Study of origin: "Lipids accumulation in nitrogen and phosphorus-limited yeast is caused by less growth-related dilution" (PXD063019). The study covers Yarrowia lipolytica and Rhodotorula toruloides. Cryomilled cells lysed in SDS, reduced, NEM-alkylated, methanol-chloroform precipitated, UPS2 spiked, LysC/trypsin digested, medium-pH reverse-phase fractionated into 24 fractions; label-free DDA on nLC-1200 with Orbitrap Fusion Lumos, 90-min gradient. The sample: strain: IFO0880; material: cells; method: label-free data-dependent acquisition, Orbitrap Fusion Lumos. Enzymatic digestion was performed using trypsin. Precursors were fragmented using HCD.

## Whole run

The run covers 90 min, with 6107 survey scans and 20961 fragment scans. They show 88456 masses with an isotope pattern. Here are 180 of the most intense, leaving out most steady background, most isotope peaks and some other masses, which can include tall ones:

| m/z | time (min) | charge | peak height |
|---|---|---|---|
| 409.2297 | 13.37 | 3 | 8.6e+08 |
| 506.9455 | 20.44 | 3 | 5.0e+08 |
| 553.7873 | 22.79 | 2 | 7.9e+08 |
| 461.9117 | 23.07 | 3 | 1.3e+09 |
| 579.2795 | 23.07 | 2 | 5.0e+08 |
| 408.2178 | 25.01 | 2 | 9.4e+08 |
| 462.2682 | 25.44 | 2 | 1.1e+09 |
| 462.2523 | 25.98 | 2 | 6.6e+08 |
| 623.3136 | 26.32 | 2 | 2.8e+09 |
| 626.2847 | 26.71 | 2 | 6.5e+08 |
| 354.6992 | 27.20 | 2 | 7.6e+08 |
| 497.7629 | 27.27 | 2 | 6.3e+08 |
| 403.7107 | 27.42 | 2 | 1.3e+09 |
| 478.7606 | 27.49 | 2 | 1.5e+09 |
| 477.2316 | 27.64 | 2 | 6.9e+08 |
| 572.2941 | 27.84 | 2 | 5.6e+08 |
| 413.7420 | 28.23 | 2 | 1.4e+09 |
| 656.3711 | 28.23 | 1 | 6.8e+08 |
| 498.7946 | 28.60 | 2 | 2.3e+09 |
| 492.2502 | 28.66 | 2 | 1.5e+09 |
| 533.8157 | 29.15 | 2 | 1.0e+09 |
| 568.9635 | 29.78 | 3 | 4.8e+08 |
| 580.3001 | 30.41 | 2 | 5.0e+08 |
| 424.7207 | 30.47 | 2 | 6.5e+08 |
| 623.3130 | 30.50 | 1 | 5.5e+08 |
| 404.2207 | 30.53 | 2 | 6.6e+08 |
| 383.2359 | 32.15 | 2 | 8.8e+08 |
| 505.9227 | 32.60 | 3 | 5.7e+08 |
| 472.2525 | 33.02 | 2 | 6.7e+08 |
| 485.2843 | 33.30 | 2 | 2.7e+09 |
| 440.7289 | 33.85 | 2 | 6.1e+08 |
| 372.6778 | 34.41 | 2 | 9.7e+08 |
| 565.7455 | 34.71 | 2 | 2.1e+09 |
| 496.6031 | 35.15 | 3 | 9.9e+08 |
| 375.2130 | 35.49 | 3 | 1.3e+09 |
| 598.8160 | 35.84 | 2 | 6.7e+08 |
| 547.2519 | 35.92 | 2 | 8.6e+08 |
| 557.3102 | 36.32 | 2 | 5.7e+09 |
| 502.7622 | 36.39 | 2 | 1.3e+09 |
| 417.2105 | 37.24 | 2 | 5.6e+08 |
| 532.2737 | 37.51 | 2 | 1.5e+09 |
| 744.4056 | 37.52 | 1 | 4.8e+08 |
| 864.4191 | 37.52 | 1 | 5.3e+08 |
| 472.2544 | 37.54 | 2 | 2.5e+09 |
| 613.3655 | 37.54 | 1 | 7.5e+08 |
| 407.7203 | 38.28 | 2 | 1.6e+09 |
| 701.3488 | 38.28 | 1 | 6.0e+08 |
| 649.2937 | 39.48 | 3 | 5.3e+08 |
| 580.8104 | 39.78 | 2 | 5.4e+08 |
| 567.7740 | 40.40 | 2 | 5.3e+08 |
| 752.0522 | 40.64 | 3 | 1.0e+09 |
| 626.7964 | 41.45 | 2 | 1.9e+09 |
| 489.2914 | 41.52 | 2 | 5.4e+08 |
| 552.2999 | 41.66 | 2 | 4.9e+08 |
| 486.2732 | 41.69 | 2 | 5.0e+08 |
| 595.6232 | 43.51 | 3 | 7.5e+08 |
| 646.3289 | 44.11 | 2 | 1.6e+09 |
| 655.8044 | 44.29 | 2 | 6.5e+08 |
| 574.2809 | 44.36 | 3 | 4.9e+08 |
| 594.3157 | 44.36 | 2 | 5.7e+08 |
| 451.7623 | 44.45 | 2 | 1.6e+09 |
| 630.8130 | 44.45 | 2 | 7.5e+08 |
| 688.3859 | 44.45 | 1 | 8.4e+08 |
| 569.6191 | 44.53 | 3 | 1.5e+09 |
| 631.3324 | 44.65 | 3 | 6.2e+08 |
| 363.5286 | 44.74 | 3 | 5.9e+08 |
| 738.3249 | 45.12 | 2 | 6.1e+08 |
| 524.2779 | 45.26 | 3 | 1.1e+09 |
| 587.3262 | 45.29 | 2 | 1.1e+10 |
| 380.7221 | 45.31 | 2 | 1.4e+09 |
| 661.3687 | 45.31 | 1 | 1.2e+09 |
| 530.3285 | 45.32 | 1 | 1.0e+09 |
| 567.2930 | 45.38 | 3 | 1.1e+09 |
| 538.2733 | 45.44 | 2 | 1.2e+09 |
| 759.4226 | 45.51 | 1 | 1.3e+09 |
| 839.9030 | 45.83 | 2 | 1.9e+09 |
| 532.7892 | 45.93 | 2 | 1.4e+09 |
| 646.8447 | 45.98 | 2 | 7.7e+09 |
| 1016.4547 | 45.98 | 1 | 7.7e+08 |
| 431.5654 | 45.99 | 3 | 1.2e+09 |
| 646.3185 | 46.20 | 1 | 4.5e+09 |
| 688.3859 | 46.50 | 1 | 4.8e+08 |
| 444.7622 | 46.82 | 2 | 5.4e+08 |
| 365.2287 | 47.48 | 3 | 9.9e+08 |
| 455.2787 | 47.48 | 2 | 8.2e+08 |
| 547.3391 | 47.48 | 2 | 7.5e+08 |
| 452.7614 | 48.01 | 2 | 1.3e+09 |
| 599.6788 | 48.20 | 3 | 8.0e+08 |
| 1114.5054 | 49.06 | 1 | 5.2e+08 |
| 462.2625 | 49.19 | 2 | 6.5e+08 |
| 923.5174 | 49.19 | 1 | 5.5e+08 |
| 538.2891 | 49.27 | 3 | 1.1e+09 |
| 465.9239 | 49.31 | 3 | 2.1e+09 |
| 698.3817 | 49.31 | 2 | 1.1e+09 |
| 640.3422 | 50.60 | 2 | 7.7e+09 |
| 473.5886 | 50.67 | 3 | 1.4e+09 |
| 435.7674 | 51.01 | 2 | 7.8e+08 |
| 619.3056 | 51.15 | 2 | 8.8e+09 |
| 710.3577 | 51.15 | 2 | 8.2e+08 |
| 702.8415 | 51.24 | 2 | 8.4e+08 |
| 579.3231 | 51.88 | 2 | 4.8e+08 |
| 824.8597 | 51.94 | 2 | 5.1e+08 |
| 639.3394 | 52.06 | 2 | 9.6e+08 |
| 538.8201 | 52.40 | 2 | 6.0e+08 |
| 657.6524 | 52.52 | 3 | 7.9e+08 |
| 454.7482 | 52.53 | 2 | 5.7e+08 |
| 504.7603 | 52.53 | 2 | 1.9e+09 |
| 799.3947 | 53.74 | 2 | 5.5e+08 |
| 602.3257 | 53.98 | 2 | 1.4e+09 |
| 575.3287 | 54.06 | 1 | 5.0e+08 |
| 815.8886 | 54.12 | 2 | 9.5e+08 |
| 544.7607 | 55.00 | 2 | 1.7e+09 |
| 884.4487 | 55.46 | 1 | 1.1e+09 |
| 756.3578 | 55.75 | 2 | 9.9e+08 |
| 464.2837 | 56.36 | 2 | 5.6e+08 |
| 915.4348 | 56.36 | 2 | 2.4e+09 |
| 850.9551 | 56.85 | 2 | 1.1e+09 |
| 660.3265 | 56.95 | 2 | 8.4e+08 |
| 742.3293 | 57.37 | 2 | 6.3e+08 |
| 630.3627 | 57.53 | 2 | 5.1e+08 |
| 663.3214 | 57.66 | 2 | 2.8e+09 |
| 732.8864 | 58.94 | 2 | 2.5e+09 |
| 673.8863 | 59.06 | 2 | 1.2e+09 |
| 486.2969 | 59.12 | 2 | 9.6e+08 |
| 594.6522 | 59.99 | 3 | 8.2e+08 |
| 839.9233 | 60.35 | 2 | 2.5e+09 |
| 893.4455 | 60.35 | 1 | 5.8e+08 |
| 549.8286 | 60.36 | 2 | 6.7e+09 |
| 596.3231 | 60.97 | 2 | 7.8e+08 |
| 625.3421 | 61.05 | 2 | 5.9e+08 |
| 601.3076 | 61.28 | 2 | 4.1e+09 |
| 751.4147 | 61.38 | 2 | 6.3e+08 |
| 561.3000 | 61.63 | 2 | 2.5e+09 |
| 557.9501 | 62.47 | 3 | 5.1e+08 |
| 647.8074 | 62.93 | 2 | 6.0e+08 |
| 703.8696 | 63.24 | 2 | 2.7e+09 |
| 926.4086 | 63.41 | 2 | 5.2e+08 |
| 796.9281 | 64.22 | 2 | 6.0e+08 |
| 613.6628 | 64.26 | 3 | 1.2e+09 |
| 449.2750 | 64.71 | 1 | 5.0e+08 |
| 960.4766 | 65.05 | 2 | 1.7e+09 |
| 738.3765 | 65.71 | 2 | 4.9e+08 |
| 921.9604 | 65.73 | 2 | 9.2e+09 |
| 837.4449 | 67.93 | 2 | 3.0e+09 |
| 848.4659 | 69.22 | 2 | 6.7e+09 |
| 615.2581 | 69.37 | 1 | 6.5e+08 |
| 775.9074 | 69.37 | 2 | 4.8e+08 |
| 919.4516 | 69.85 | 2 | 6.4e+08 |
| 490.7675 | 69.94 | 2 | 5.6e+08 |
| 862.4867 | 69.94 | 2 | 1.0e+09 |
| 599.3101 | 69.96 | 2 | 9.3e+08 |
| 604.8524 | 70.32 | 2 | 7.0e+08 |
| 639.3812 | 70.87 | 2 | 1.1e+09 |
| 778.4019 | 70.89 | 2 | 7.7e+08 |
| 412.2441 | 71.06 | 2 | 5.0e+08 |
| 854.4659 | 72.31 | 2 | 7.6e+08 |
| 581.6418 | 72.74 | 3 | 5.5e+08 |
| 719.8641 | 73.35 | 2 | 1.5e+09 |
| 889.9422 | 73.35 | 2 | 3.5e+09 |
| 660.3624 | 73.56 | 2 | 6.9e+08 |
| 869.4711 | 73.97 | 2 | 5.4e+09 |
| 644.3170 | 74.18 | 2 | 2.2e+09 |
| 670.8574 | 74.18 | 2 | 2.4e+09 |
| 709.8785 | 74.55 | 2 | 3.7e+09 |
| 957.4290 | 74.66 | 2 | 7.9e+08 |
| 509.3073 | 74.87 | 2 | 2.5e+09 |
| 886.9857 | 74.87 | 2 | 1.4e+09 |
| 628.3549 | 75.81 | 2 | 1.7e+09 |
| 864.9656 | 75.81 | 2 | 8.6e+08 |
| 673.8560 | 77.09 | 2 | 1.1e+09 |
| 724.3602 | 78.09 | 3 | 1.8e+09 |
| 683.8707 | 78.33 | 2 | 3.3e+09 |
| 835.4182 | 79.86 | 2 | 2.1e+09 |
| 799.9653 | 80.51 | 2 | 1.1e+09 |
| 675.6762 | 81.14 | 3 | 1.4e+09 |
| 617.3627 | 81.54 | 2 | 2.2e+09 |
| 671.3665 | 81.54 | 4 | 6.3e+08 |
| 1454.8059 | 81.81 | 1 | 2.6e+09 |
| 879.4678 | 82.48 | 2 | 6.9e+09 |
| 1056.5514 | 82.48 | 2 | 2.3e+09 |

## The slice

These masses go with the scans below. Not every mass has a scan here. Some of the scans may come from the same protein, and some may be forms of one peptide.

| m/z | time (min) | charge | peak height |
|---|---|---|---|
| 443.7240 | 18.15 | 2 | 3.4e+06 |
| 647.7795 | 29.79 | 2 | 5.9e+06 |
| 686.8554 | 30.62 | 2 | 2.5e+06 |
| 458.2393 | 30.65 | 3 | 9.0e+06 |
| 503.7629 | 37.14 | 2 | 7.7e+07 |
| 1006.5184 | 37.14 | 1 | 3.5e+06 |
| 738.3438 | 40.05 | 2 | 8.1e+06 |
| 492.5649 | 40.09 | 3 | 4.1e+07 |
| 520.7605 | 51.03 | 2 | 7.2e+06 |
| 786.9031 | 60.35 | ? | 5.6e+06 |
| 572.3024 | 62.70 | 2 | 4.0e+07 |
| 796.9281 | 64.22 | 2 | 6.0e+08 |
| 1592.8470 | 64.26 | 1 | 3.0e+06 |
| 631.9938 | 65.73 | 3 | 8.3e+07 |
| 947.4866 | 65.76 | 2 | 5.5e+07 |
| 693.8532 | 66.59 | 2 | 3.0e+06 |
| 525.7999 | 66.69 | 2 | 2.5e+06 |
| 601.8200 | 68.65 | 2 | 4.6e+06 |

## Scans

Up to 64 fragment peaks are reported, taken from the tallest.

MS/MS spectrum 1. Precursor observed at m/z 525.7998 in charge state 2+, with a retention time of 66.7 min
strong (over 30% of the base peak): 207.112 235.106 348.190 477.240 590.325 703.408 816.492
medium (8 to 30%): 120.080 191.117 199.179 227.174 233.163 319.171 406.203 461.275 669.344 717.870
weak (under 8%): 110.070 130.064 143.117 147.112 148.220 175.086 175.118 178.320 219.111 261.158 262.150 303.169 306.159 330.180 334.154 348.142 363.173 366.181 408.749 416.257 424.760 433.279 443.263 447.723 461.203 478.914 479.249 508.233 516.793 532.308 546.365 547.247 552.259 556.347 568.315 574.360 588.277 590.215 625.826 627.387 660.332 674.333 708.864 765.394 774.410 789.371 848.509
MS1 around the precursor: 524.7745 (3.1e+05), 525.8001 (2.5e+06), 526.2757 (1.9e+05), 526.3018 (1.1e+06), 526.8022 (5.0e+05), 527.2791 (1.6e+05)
Top hit: SFLLLASGSR [99%]
From: WD40-repeat-containing domain protein (AAT19DRAFT_11707, A0A2S9ZWD0)
Peaks accounted for: 590.325 -> y6, 477.240 -> y5, 703.408 -> y7, 348.190 -> b3, 816.492 -> y8, 235.106 -> b2, 207.112 -> a2, 406.203 -> y4, 461.275 -> b4, 120.080 -> F immonium, 319.171 -> y3, 227.174 -> LL internal, 199.179 -> LL-CO internal, 233.163 -> FL-CO internal, 574.360 -> b5, 433.279 -> a4, 443.263 -> b4-H2O, 330.180 -> b3-H2O, 175.118 -> y1, 261.158 -> FL internal, 408.749 -> y8++, 556.347 -> b5-H2O, 516.793 -> p-H2O++, 627.387 -> b6-H2O, 546.365 -> a5, 262.150 -> y2

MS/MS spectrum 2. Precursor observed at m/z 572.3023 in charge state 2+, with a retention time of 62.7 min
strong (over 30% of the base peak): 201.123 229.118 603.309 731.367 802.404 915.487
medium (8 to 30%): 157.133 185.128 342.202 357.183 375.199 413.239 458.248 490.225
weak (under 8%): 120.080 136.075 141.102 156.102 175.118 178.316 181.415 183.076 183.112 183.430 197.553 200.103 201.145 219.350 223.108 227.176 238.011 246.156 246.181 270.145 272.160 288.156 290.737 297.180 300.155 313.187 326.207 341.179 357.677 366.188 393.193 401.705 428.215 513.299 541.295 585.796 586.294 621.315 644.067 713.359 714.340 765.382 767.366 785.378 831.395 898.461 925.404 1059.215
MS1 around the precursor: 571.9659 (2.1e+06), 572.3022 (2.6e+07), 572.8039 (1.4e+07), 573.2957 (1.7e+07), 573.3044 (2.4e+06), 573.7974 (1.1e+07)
Top hit: DILAQIDEAR [99%]
From: Structural maintenance of chromosomes protein 4 (FGENESH: predicted gene_9.458, A0A0K3CPZ1)
Peaks accounted for: 802.404 -> y7, 201.123 -> a2, 731.367 -> y6, 915.487 -> y8, 229.118 -> b2, 603.309 -> y5, 342.202 -> b3, 490.225 -> y4, 185.128 -> LA internal, 413.239 -> b4, 157.133 -> LA-CO internal, 375.199 -> y3, 458.248 -> y8++, 313.187 -> LAQ internal, 366.188 -> y6++, 246.156 -> y2, 714.340 -> y6-NH3, 713.359 -> y6-H2O, 175.118 -> y1, 541.295 -> b5, 785.378 -> y7-NH3, 401.705 -> y7++, 428.215 -> AQID internal, 200.103 -> AQ internal, 513.299 -> a5, 357.677 -> y6-NH3++, 393.193 -> y7-NH3++, 227.176 -> IL internal

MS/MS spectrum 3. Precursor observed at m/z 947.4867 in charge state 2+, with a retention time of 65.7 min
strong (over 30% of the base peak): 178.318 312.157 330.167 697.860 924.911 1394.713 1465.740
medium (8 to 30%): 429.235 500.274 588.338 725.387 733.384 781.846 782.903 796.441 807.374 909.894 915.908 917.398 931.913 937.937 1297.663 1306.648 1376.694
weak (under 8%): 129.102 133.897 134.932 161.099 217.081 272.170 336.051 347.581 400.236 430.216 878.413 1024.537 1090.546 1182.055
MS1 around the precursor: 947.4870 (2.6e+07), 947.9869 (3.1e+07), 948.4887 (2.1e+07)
Top hit: DTLVAPSWDIAHPVSTGK [99%]
From: Structural maintenance of chromosomes protein 4 (FGENESH: predicted gene_9.458, A0A0K3CPZ1)
Peaks accounted for: 1394.713 -> y13, 312.157 -> b3-H2O, 697.860 -> y13++, 330.167 -> b3, 1465.740 -> y14, 588.338 -> y6, 733.384 -> y14++, 429.235 -> b4, 500.274 -> b5, 725.387 -> y7, 1297.663 -> y12, 1376.694 -> y13-H2O, 796.441 -> y8, 782.903 -> y15++, 1306.648 -> b12, 129.102 -> y1-H2O, 1024.537 -> y10, 217.081 -> b2

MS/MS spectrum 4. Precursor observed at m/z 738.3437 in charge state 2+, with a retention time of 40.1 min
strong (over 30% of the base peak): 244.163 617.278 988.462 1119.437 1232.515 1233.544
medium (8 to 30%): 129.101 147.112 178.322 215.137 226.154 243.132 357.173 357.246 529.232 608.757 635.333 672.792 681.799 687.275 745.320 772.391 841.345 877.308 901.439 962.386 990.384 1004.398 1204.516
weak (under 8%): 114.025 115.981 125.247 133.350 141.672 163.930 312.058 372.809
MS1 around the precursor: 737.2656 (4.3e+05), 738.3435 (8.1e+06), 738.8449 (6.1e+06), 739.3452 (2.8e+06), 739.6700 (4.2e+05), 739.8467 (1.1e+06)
Top hit: LENMSEHYDIPK [99%]
From: RHTO0S08e00628g1_1 (RHTO0S_08e00628g, A0A061B0L1)
Peaks accounted for: 244.163 -> y2, 1119.437 -> b9, 1232.515 -> b10, 617.278 -> y10++, 1233.544 -> y10, 988.462 -> y8, 357.173 -> b3, 215.137 -> a2, 243.132 -> b2, 357.246 -> y3, 772.391 -> y6, 635.333 -> y5, 901.439 -> y7, 529.232 -> HYDI internal, 129.101 -> y1-H2O, 1204.516 -> a10, 681.799 -> y11++, 226.154 -> y2-H2O, 147.112 -> y1, 608.757 -> y10-NH3++, 841.345 -> b7, 1004.398 -> b8, 672.792 -> y11-H2O++

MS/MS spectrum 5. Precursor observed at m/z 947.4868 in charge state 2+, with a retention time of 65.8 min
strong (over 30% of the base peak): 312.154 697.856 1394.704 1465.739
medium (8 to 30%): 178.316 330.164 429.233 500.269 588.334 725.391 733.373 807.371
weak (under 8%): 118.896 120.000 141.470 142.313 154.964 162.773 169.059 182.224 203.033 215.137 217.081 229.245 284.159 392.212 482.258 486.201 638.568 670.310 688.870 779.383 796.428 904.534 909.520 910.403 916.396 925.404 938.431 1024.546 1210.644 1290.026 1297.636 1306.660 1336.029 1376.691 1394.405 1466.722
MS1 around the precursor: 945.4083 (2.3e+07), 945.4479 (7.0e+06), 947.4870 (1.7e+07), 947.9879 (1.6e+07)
The same precursor as scan 3 and at about the same time. Recurring here: scan 3's y6, y7, y8, y10, y13, y13++, y14 and y14++.
Top hit: DTLVAPSWDIAHPVSTGK [99%]
From: Structural maintenance of chromosomes protein 4 (FGENESH: predicted gene_9.458, A0A0K3CPZ1)
Peaks accounted for: 1394.704 -> y13, 697.856 -> y13++, 1465.739 -> y14, 312.154 -> b3-H2O, 330.164 -> b3, 429.233 -> b4, 733.373 -> y14++, 588.334 -> y6, 500.269 -> b5, 725.391 -> y7, 1024.546 -> y10, 796.428 -> y8, 909.520 -> y9, 486.201 -> PSWD internal, 217.081 -> b2, 392.212 -> y4, 1376.691 -> y13-H2O, 482.258 -> b5-H2O, 284.159 -> PVS internal, 215.137 -> TL internal

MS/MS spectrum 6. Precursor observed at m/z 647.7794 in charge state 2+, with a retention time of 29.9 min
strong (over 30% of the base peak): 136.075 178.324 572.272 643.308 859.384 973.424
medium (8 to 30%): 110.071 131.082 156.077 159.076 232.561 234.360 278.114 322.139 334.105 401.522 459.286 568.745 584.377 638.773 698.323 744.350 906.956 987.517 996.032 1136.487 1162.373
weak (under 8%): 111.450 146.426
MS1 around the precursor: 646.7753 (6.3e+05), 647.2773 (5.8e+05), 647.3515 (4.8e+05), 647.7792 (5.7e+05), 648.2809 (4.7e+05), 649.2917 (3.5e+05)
Top hit: SAYNDTASSLEH [99%]
From: RHTO0S15e00320g1_1 (RHTO0S_15e00320g, A0A061BE73)
Peaks accounted for: 136.075 -> Y immonium, 973.424 -> y9, 859.384 -> y8, 643.308 -> y6, 572.272 -> y5, 744.350 -> y7, 156.077 -> y1, 131.082 -> a2, 1136.487 -> y10, 568.745 -> y10++, 638.773 -> p-H2O++, 278.114 -> YN internal, 322.139 -> b3, 159.076 -> b2, 110.071 -> H immonium

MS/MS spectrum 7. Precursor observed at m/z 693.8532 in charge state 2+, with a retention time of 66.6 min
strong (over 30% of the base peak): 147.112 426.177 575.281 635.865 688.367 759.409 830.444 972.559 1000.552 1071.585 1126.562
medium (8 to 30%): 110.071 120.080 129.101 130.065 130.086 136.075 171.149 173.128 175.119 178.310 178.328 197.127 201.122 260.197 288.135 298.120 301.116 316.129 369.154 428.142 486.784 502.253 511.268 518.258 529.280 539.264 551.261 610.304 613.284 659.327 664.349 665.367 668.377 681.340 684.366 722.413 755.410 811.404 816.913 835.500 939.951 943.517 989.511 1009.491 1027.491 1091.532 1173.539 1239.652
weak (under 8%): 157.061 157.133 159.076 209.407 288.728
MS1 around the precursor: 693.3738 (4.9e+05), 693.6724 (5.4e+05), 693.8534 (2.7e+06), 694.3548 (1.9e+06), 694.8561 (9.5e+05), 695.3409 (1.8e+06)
Top hit: EWAGLAALGGGAADK [99%]
From: Proteophosphoglycan ppg4 (FGENESH: predicted gene_2.126, A0A0K3CD34)
Peaks accounted for: 830.444 -> y10, 759.409 -> y9, 1000.552 -> y12, 1071.585 -> y13, 575.281 -> y7, 688.367 -> y8, 426.177 -> b4-H2O, 147.112 -> y1, 288.135 -> a2, 298.120 -> b2-H2O, 610.304 -> b6-H2O, 369.154 -> b3-H2O, 539.264 -> b5-H2O, 943.517 -> y11, 518.258 -> y6, 1239.652 -> y14-H2O, 129.101 -> y1-H2O, 130.086 -> y1-NH3, 681.340 -> b7-H2O, 316.129 -> b2

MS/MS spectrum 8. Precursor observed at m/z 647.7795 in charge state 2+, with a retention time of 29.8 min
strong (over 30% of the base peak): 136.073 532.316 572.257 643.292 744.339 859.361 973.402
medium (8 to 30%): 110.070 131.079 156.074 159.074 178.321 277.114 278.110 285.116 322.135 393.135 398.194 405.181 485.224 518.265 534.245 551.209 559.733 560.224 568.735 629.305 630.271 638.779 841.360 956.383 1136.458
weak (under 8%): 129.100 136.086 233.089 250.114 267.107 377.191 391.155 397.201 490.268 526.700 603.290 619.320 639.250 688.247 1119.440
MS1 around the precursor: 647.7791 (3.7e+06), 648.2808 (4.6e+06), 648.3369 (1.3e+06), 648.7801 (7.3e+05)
Same precursor as scan 6 and at about the same time. Shared peaks include that scan's b2, b3, y1, y7, y9 and y10++.
Top hit: SAYNDTASSLEH [99%]
From: RHTO0S15e00320g1_1 (RHTO0S_15e00320g, A0A061BE73)
Peaks accounted for: 136.073 -> Y immonium, 973.402 -> y9, 859.361 -> y8, 744.339 -> y7, 643.292 -> y6, 572.257 -> y5, 156.074 -> y1, 278.110 -> YN internal, 1136.458 -> y10, 131.079 -> a2, 322.135 -> b3, 393.135 -> YND internal, 568.735 -> y10++, 398.194 -> y3, 559.733 -> y10-H2O++, 485.224 -> y4, 159.074 -> b2, 285.116 -> y2, 956.383 -> y9-NH3, 110.070 -> H immonium, 841.360 -> y8-H2O, 560.224 -> y10-NH3++, 639.250 -> p-NH3++, 250.114 -> YN-CO internal, 1119.440 -> y10-NH3, 267.107 -> y2-H2O

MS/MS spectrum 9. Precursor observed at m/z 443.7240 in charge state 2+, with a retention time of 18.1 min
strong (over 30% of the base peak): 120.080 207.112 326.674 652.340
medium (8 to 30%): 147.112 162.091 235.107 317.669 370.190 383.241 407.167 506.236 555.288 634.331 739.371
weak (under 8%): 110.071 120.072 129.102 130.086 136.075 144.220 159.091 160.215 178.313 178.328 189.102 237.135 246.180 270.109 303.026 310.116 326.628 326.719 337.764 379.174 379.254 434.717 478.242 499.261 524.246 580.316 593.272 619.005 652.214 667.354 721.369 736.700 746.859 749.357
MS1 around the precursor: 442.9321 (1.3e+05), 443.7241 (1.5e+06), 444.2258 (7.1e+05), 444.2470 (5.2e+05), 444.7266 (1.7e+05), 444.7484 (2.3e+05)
Top hit: FSPGDHVK [99%]
From: Transcription elongation factor SPT5 (FGENESH: predicted gene_1.697, A0A0K3CCG1)
Peaks accounted for: 326.674 -> y6++, 652.340 -> y6, 207.112 -> a2, 120.080 -> F immonium, 506.236 -> PGDHV internal, 235.107 -> b2, 555.288 -> y5, 317.669 -> y6-H2O++, 407.167 -> PGDH internal, 370.190 -> y7++, 739.371 -> y7, 383.241 -> y3, 634.331 -> y6-H2O, 147.112 -> y1, 129.102 -> y1-H2O, 237.135 -> HV internal, 270.109 -> PGD internal, 130.086 -> y1-NH3, 110.071 -> H immonium, 434.717 -> p-H2O++, 310.116 -> GDH internal, 721.369 -> y7-H2O, 246.180 -> y2

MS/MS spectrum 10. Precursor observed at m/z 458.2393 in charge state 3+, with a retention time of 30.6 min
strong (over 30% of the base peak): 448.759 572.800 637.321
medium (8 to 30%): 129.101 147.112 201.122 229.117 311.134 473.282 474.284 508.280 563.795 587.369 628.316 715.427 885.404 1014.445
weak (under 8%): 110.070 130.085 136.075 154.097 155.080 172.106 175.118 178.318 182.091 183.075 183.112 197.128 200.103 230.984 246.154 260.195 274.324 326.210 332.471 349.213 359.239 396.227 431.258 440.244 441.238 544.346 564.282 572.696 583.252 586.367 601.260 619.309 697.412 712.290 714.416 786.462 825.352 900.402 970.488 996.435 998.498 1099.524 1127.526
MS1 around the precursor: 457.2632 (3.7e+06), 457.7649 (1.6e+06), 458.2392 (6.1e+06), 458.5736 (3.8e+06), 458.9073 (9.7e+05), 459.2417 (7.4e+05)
Top hit: VEEGREELGNLK [98%]
From: Structural maintenance of chromosomes protein 4 (FGENESH: predicted gene_9.458, A0A0K3CPZ1)
Peaks accounted for: 637.321 -> y11++, 572.800 -> y10++, 201.122 -> a2, 628.316 -> y11-H2O++, 508.280 -> y9++, 229.117 -> b2, 147.112 -> y1, 129.101 -> y1-H2O, 563.795 -> y10-H2O++, 130.085 -> y1-NH3, 431.258 -> y4, 564.282 -> y10-NH3++, 544.346 -> y5, 260.195 -> y2

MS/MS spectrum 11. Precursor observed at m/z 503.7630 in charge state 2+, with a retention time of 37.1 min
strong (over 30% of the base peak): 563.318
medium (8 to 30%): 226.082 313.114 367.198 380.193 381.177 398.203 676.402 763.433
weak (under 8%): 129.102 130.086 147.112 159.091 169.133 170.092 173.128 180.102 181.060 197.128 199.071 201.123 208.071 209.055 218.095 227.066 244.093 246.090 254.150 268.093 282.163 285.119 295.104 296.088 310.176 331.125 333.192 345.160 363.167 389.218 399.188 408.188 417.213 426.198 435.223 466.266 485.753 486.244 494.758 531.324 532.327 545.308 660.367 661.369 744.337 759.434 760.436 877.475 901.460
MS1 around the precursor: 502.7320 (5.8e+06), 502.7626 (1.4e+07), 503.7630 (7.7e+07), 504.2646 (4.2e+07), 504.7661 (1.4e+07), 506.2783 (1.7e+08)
Top hit: ENSLPVGYK [99%]
From: Peptidyl-prolyl cis-trans isomerase (RHTO0S_06e01618g, A0A061AW48)
Peaks accounted for: 563.318 -> y5, 763.433 -> y7, 313.114 -> b3-H2O, 367.198 -> y3, 226.082 -> b2-H2O, 676.402 -> y6, 282.163 -> y5++, 426.198 -> b4-H2O, 466.266 -> y4, 244.093 -> b2, 147.112 -> y1, 417.213 -> PVGY internal, 169.133 -> PV-CO internal, 331.125 -> b3, 173.128 -> SL-CO internal, 877.475 -> y8, 310.176 -> y2, 254.150 -> PVG internal, 129.102 -> y1-H2O, 197.128 -> PV internal, 227.066 -> b2-NH3, 130.086 -> y1-NH3, 201.123 -> SL internal, 494.758 -> p-H2O++
Looks chimeric with: NMVETAAIR/2 at m/z 502.76, with 246.090 -> b2, 345.160 -> b3, 531.324 -> y5, 660.367 -> y6, 759.434 -> y7

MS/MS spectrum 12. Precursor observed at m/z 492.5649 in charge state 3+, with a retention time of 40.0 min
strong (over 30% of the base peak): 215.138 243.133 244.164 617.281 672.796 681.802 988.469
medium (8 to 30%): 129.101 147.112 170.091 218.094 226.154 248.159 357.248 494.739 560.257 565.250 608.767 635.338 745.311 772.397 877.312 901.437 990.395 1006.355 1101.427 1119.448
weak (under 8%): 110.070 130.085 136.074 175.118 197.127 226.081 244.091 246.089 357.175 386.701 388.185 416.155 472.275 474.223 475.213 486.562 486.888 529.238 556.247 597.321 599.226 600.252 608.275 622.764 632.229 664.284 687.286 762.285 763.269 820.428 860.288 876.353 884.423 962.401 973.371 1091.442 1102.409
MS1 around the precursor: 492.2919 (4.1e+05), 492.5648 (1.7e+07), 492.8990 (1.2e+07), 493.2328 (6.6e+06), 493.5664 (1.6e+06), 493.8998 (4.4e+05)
The same neutral mass as scan 4, at another charge and at about the same time. Recurring here: that scan's y2, y3, y5, y6, y7, y8, y10++ and y11++.
Top hit: LENMSEHYDIPK [99%]
From: RHTO0S08e00628g1_1 (RHTO0S_08e00628g, A0A061B0L1)
Peaks accounted for: 617.281 -> y10++, 681.802 -> y11++, 244.164 -> y2, 215.138 -> a2, 672.796 -> y11-H2O++, 243.133 -> b2, 988.469 -> y8, 1119.448 -> b9, 560.257 -> y9++, 494.739 -> y8++, 608.767 -> y10-NH3++, 357.248 -> y3, 772.397 -> y6, 226.154 -> y2-H2O, 635.338 -> y5, 147.112 -> y1, 218.094 -> NM-CO internal, 1101.427 -> b9-H2O, 129.101 -> y1-H2O, 901.437 -> y7, 244.091 -> EN internal, 246.089 -> NM internal, 386.701 -> y6++, 472.275 -> y4, 529.238 -> HYDI internal, 416.155 -> HYD internal, 136.074 -> Y immonium, 110.070 -> H immonium, 226.081 -> EN-H2O internal, 357.175 -> b3, 130.085 -> y1-NH3, 608.275 -> y10-H2O++, 1102.409 -> b9-NH3, 1091.442 -> a9, 486.888 -> p-NH3+++, 486.562 -> p-H2O+++

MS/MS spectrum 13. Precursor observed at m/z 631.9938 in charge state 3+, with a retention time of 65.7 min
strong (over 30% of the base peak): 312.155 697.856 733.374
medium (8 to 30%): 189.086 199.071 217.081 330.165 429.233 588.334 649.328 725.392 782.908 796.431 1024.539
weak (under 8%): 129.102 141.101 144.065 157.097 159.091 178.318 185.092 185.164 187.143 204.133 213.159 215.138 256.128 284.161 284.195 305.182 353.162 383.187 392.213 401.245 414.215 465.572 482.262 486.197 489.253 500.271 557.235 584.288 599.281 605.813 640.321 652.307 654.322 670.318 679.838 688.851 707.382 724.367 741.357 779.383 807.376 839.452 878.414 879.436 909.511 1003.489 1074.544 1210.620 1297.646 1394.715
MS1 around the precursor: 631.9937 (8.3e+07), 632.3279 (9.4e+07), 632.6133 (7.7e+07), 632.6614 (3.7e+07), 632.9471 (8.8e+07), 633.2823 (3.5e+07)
The same neutral mass as scan 5, in a different charge state and at about the same time. The peaks in common include that scan's y6, y7, y8, y9, y10, y13, y13++ and y14++.
Top hit: DTLVAPSWDIAHPVSTGK [99%]
From: Structural maintenance of chromosomes protein 4 (FGENESH: predicted gene_9.458, A0A0K3CPZ1)
Peaks accounted for: 697.856 -> y13++, 733.374 -> y14++, 312.155 -> b3-H2O, 588.334 -> y6, 782.908 -> y15++, 330.165 -> b3, 217.081 -> b2, 796.431 -> y8, 1024.539 -> y10, 725.392 -> y7, 429.233 -> b4, 649.328 -> y12++, 189.086 -> a2, 199.071 -> b2-H2O, 486.197 -> PSWD internal, 605.813 -> y11++, 1297.646 -> y12, 909.511 -> y9, 839.452 -> y16++, 688.851 -> y13-H2O++, 185.164 -> LV-CO internal, 392.213 -> y4, 1210.620 -> y11, 213.159 -> LV internal, 724.367 -> y14-H2O++, 500.271 -> b5, 670.318 -> PSWDIA internal, 1394.715 -> y13, 159.091 -> W immonium, 599.281 -> PSWDI internal, 284.161 -> PVS internal, 204.133 -> y2, 305.182 -> y3, 707.382 -> y7-H2O, 157.097 -> PS-CO internal, 185.092 -> PS internal, 482.262 -> b5-H2O, 187.143 -> TL-CO internal, 284.195 -> LVA internal, 215.138 -> TL internal, 256.128 -> APS internal, 640.321 -> y12-H2O++, 129.102 -> y1-H2O

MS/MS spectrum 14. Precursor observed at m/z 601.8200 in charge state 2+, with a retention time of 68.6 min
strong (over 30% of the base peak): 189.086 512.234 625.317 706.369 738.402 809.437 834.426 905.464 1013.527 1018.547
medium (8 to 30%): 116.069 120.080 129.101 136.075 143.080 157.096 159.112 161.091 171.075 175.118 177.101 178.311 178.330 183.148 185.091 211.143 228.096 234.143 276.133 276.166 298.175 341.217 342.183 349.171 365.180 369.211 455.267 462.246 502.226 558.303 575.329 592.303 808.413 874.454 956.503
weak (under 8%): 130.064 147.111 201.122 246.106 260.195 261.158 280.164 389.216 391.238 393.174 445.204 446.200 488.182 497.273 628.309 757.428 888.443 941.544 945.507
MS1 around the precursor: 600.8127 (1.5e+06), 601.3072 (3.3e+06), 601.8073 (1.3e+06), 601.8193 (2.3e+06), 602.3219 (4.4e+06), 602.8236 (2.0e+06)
Top hit: SPIAQMLWTR [99%]
From: non-specific serine/threonine protein kinase (FGENESH: predicted gene_4.208, A0A0K3CH99)
Peaks accounted for: 905.464 -> y7, 834.426 -> y6, 1018.547 -> y8, 706.369 -> y5, 558.303 -> y9++, 185.091 -> b2, 157.096 -> a2, 298.175 -> b3, 462.246 -> y3, 575.329 -> y4, 341.217 -> a4, 369.211 -> b4, 175.118 -> y1, 276.166 -> y2, 628.309 -> b6, 280.164 -> b3-H2O, 888.443 -> y7-NH3, 497.273 -> b5

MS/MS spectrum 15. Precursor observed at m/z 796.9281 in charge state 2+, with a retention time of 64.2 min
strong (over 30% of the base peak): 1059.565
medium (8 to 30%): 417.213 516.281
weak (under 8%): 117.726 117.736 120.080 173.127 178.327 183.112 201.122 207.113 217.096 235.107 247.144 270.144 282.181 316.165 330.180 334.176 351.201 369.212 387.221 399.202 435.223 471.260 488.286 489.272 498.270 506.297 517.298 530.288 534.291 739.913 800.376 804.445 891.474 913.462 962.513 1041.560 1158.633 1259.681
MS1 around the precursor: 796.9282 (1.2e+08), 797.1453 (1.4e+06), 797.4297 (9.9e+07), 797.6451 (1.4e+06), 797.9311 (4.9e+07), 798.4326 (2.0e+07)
Top hit: FSVTVPASSTVEQLK [99%]
From: Ubiquilin (AAT19DRAFT_15914, A0A2T0A562)
Peaks accounted for: 1059.565 -> y10, 417.213 -> b4-H2O, 516.281 -> b5-H2O, 1259.681 -> y12, 316.165 -> b3-H2O, 1158.633 -> y11, 435.223 -> b4, 530.288 -> y10++, 369.212 -> TVPA internal, 891.474 -> y8, 235.107 -> b2, 517.298 -> y4, 120.080 -> F immonium, 962.513 -> y9, 506.297 -> a5, 534.291 -> b5, 804.445 -> y7, 201.122 -> VT internal, 1041.560 -> y10-H2O, 183.112 -> VT-H2O internal, 217.096 -> b2-H2O, 334.176 -> b3, 387.221 -> SVTV internal, 207.113 -> a2, 173.127 -> VT-CO internal

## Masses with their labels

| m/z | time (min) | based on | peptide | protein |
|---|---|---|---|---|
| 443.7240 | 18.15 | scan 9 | FSPGDHVK | Transcription elongation factor SPT5 (A0A0K3CCG1) |
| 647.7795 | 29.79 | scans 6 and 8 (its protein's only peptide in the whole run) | SAYNDTASSLEH | RHTO0S15e00320g1_1 (A0A061BE73) (rests on one peptide) |
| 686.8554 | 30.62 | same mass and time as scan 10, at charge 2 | VEEGREELGNLK | Structural maintenance of chromosomes protein 4 (A0A0K3CPZ1) |
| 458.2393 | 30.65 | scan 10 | VEEGREELGNLK | Structural maintenance of chromosomes protein 4 (A0A0K3CPZ1) |
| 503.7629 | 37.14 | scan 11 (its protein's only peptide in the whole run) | ENSLPVGYK | Peptidyl-prolyl cis-trans isomerase (A0A061AW48) (rests on one peptide) |
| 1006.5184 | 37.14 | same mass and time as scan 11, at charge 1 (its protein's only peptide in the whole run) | ENSLPVGYK | Peptidyl-prolyl cis-trans isomerase (A0A061AW48) (rests on one peptide) |
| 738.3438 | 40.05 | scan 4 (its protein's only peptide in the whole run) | LENMSEHYDIPK | RHTO0S08e00628g1_1 (A0A061B0L1) (rests on one peptide) |
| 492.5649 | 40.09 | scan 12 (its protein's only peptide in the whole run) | LENMSEHYDIPK | RHTO0S08e00628g1_1 (A0A061B0L1) (rests on one peptide) |
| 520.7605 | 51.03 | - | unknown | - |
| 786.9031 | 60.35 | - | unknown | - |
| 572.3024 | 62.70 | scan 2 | DILAQIDEAR | Structural maintenance of chromosomes protein 4 (A0A0K3CPZ1) |
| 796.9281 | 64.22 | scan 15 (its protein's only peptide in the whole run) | FSVTVPASSTVEQLK | Ubiquilin (A0A2T0A562) (rests on one peptide) |
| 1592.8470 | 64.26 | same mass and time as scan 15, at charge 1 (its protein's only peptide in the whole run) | FSVTVPASSTVEQLK | Ubiquilin (A0A2T0A562) (rests on one peptide) |
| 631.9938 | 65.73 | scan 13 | DTLVAPSWDIAHPVSTGK | Structural maintenance of chromosomes protein 4 (A0A0K3CPZ1) |
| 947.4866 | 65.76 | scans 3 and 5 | DTLVAPSWDIAHPVSTGK | Structural maintenance of chromosomes protein 4 (A0A0K3CPZ1) |
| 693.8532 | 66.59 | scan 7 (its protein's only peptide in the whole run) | EWAGLAALGGGAADK | Proteophosphoglycan ppg4 (A0A0K3CD34) (rests on one peptide) |
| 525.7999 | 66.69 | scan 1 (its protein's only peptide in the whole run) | SFLLLASGSR | WD40-repeat-containing domain protein (A0A2S9ZWD0) (rests on one peptide) |
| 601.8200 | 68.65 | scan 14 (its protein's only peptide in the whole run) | SPIAQMLWTR | non-specific serine/threonine protein kinase (A0A0K3CH99) (rests on one peptide) |

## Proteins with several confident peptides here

- Scans 2, 3, 5, 10 and 13: 3 peptides of Structural maintenance of chromosomes protein 4 (FGENESH: predicted gene_9.458, A0A0K3CPZ1). These scans cover residues 934-943, 1097-1114 and 1369-1380 of its 1719 residues.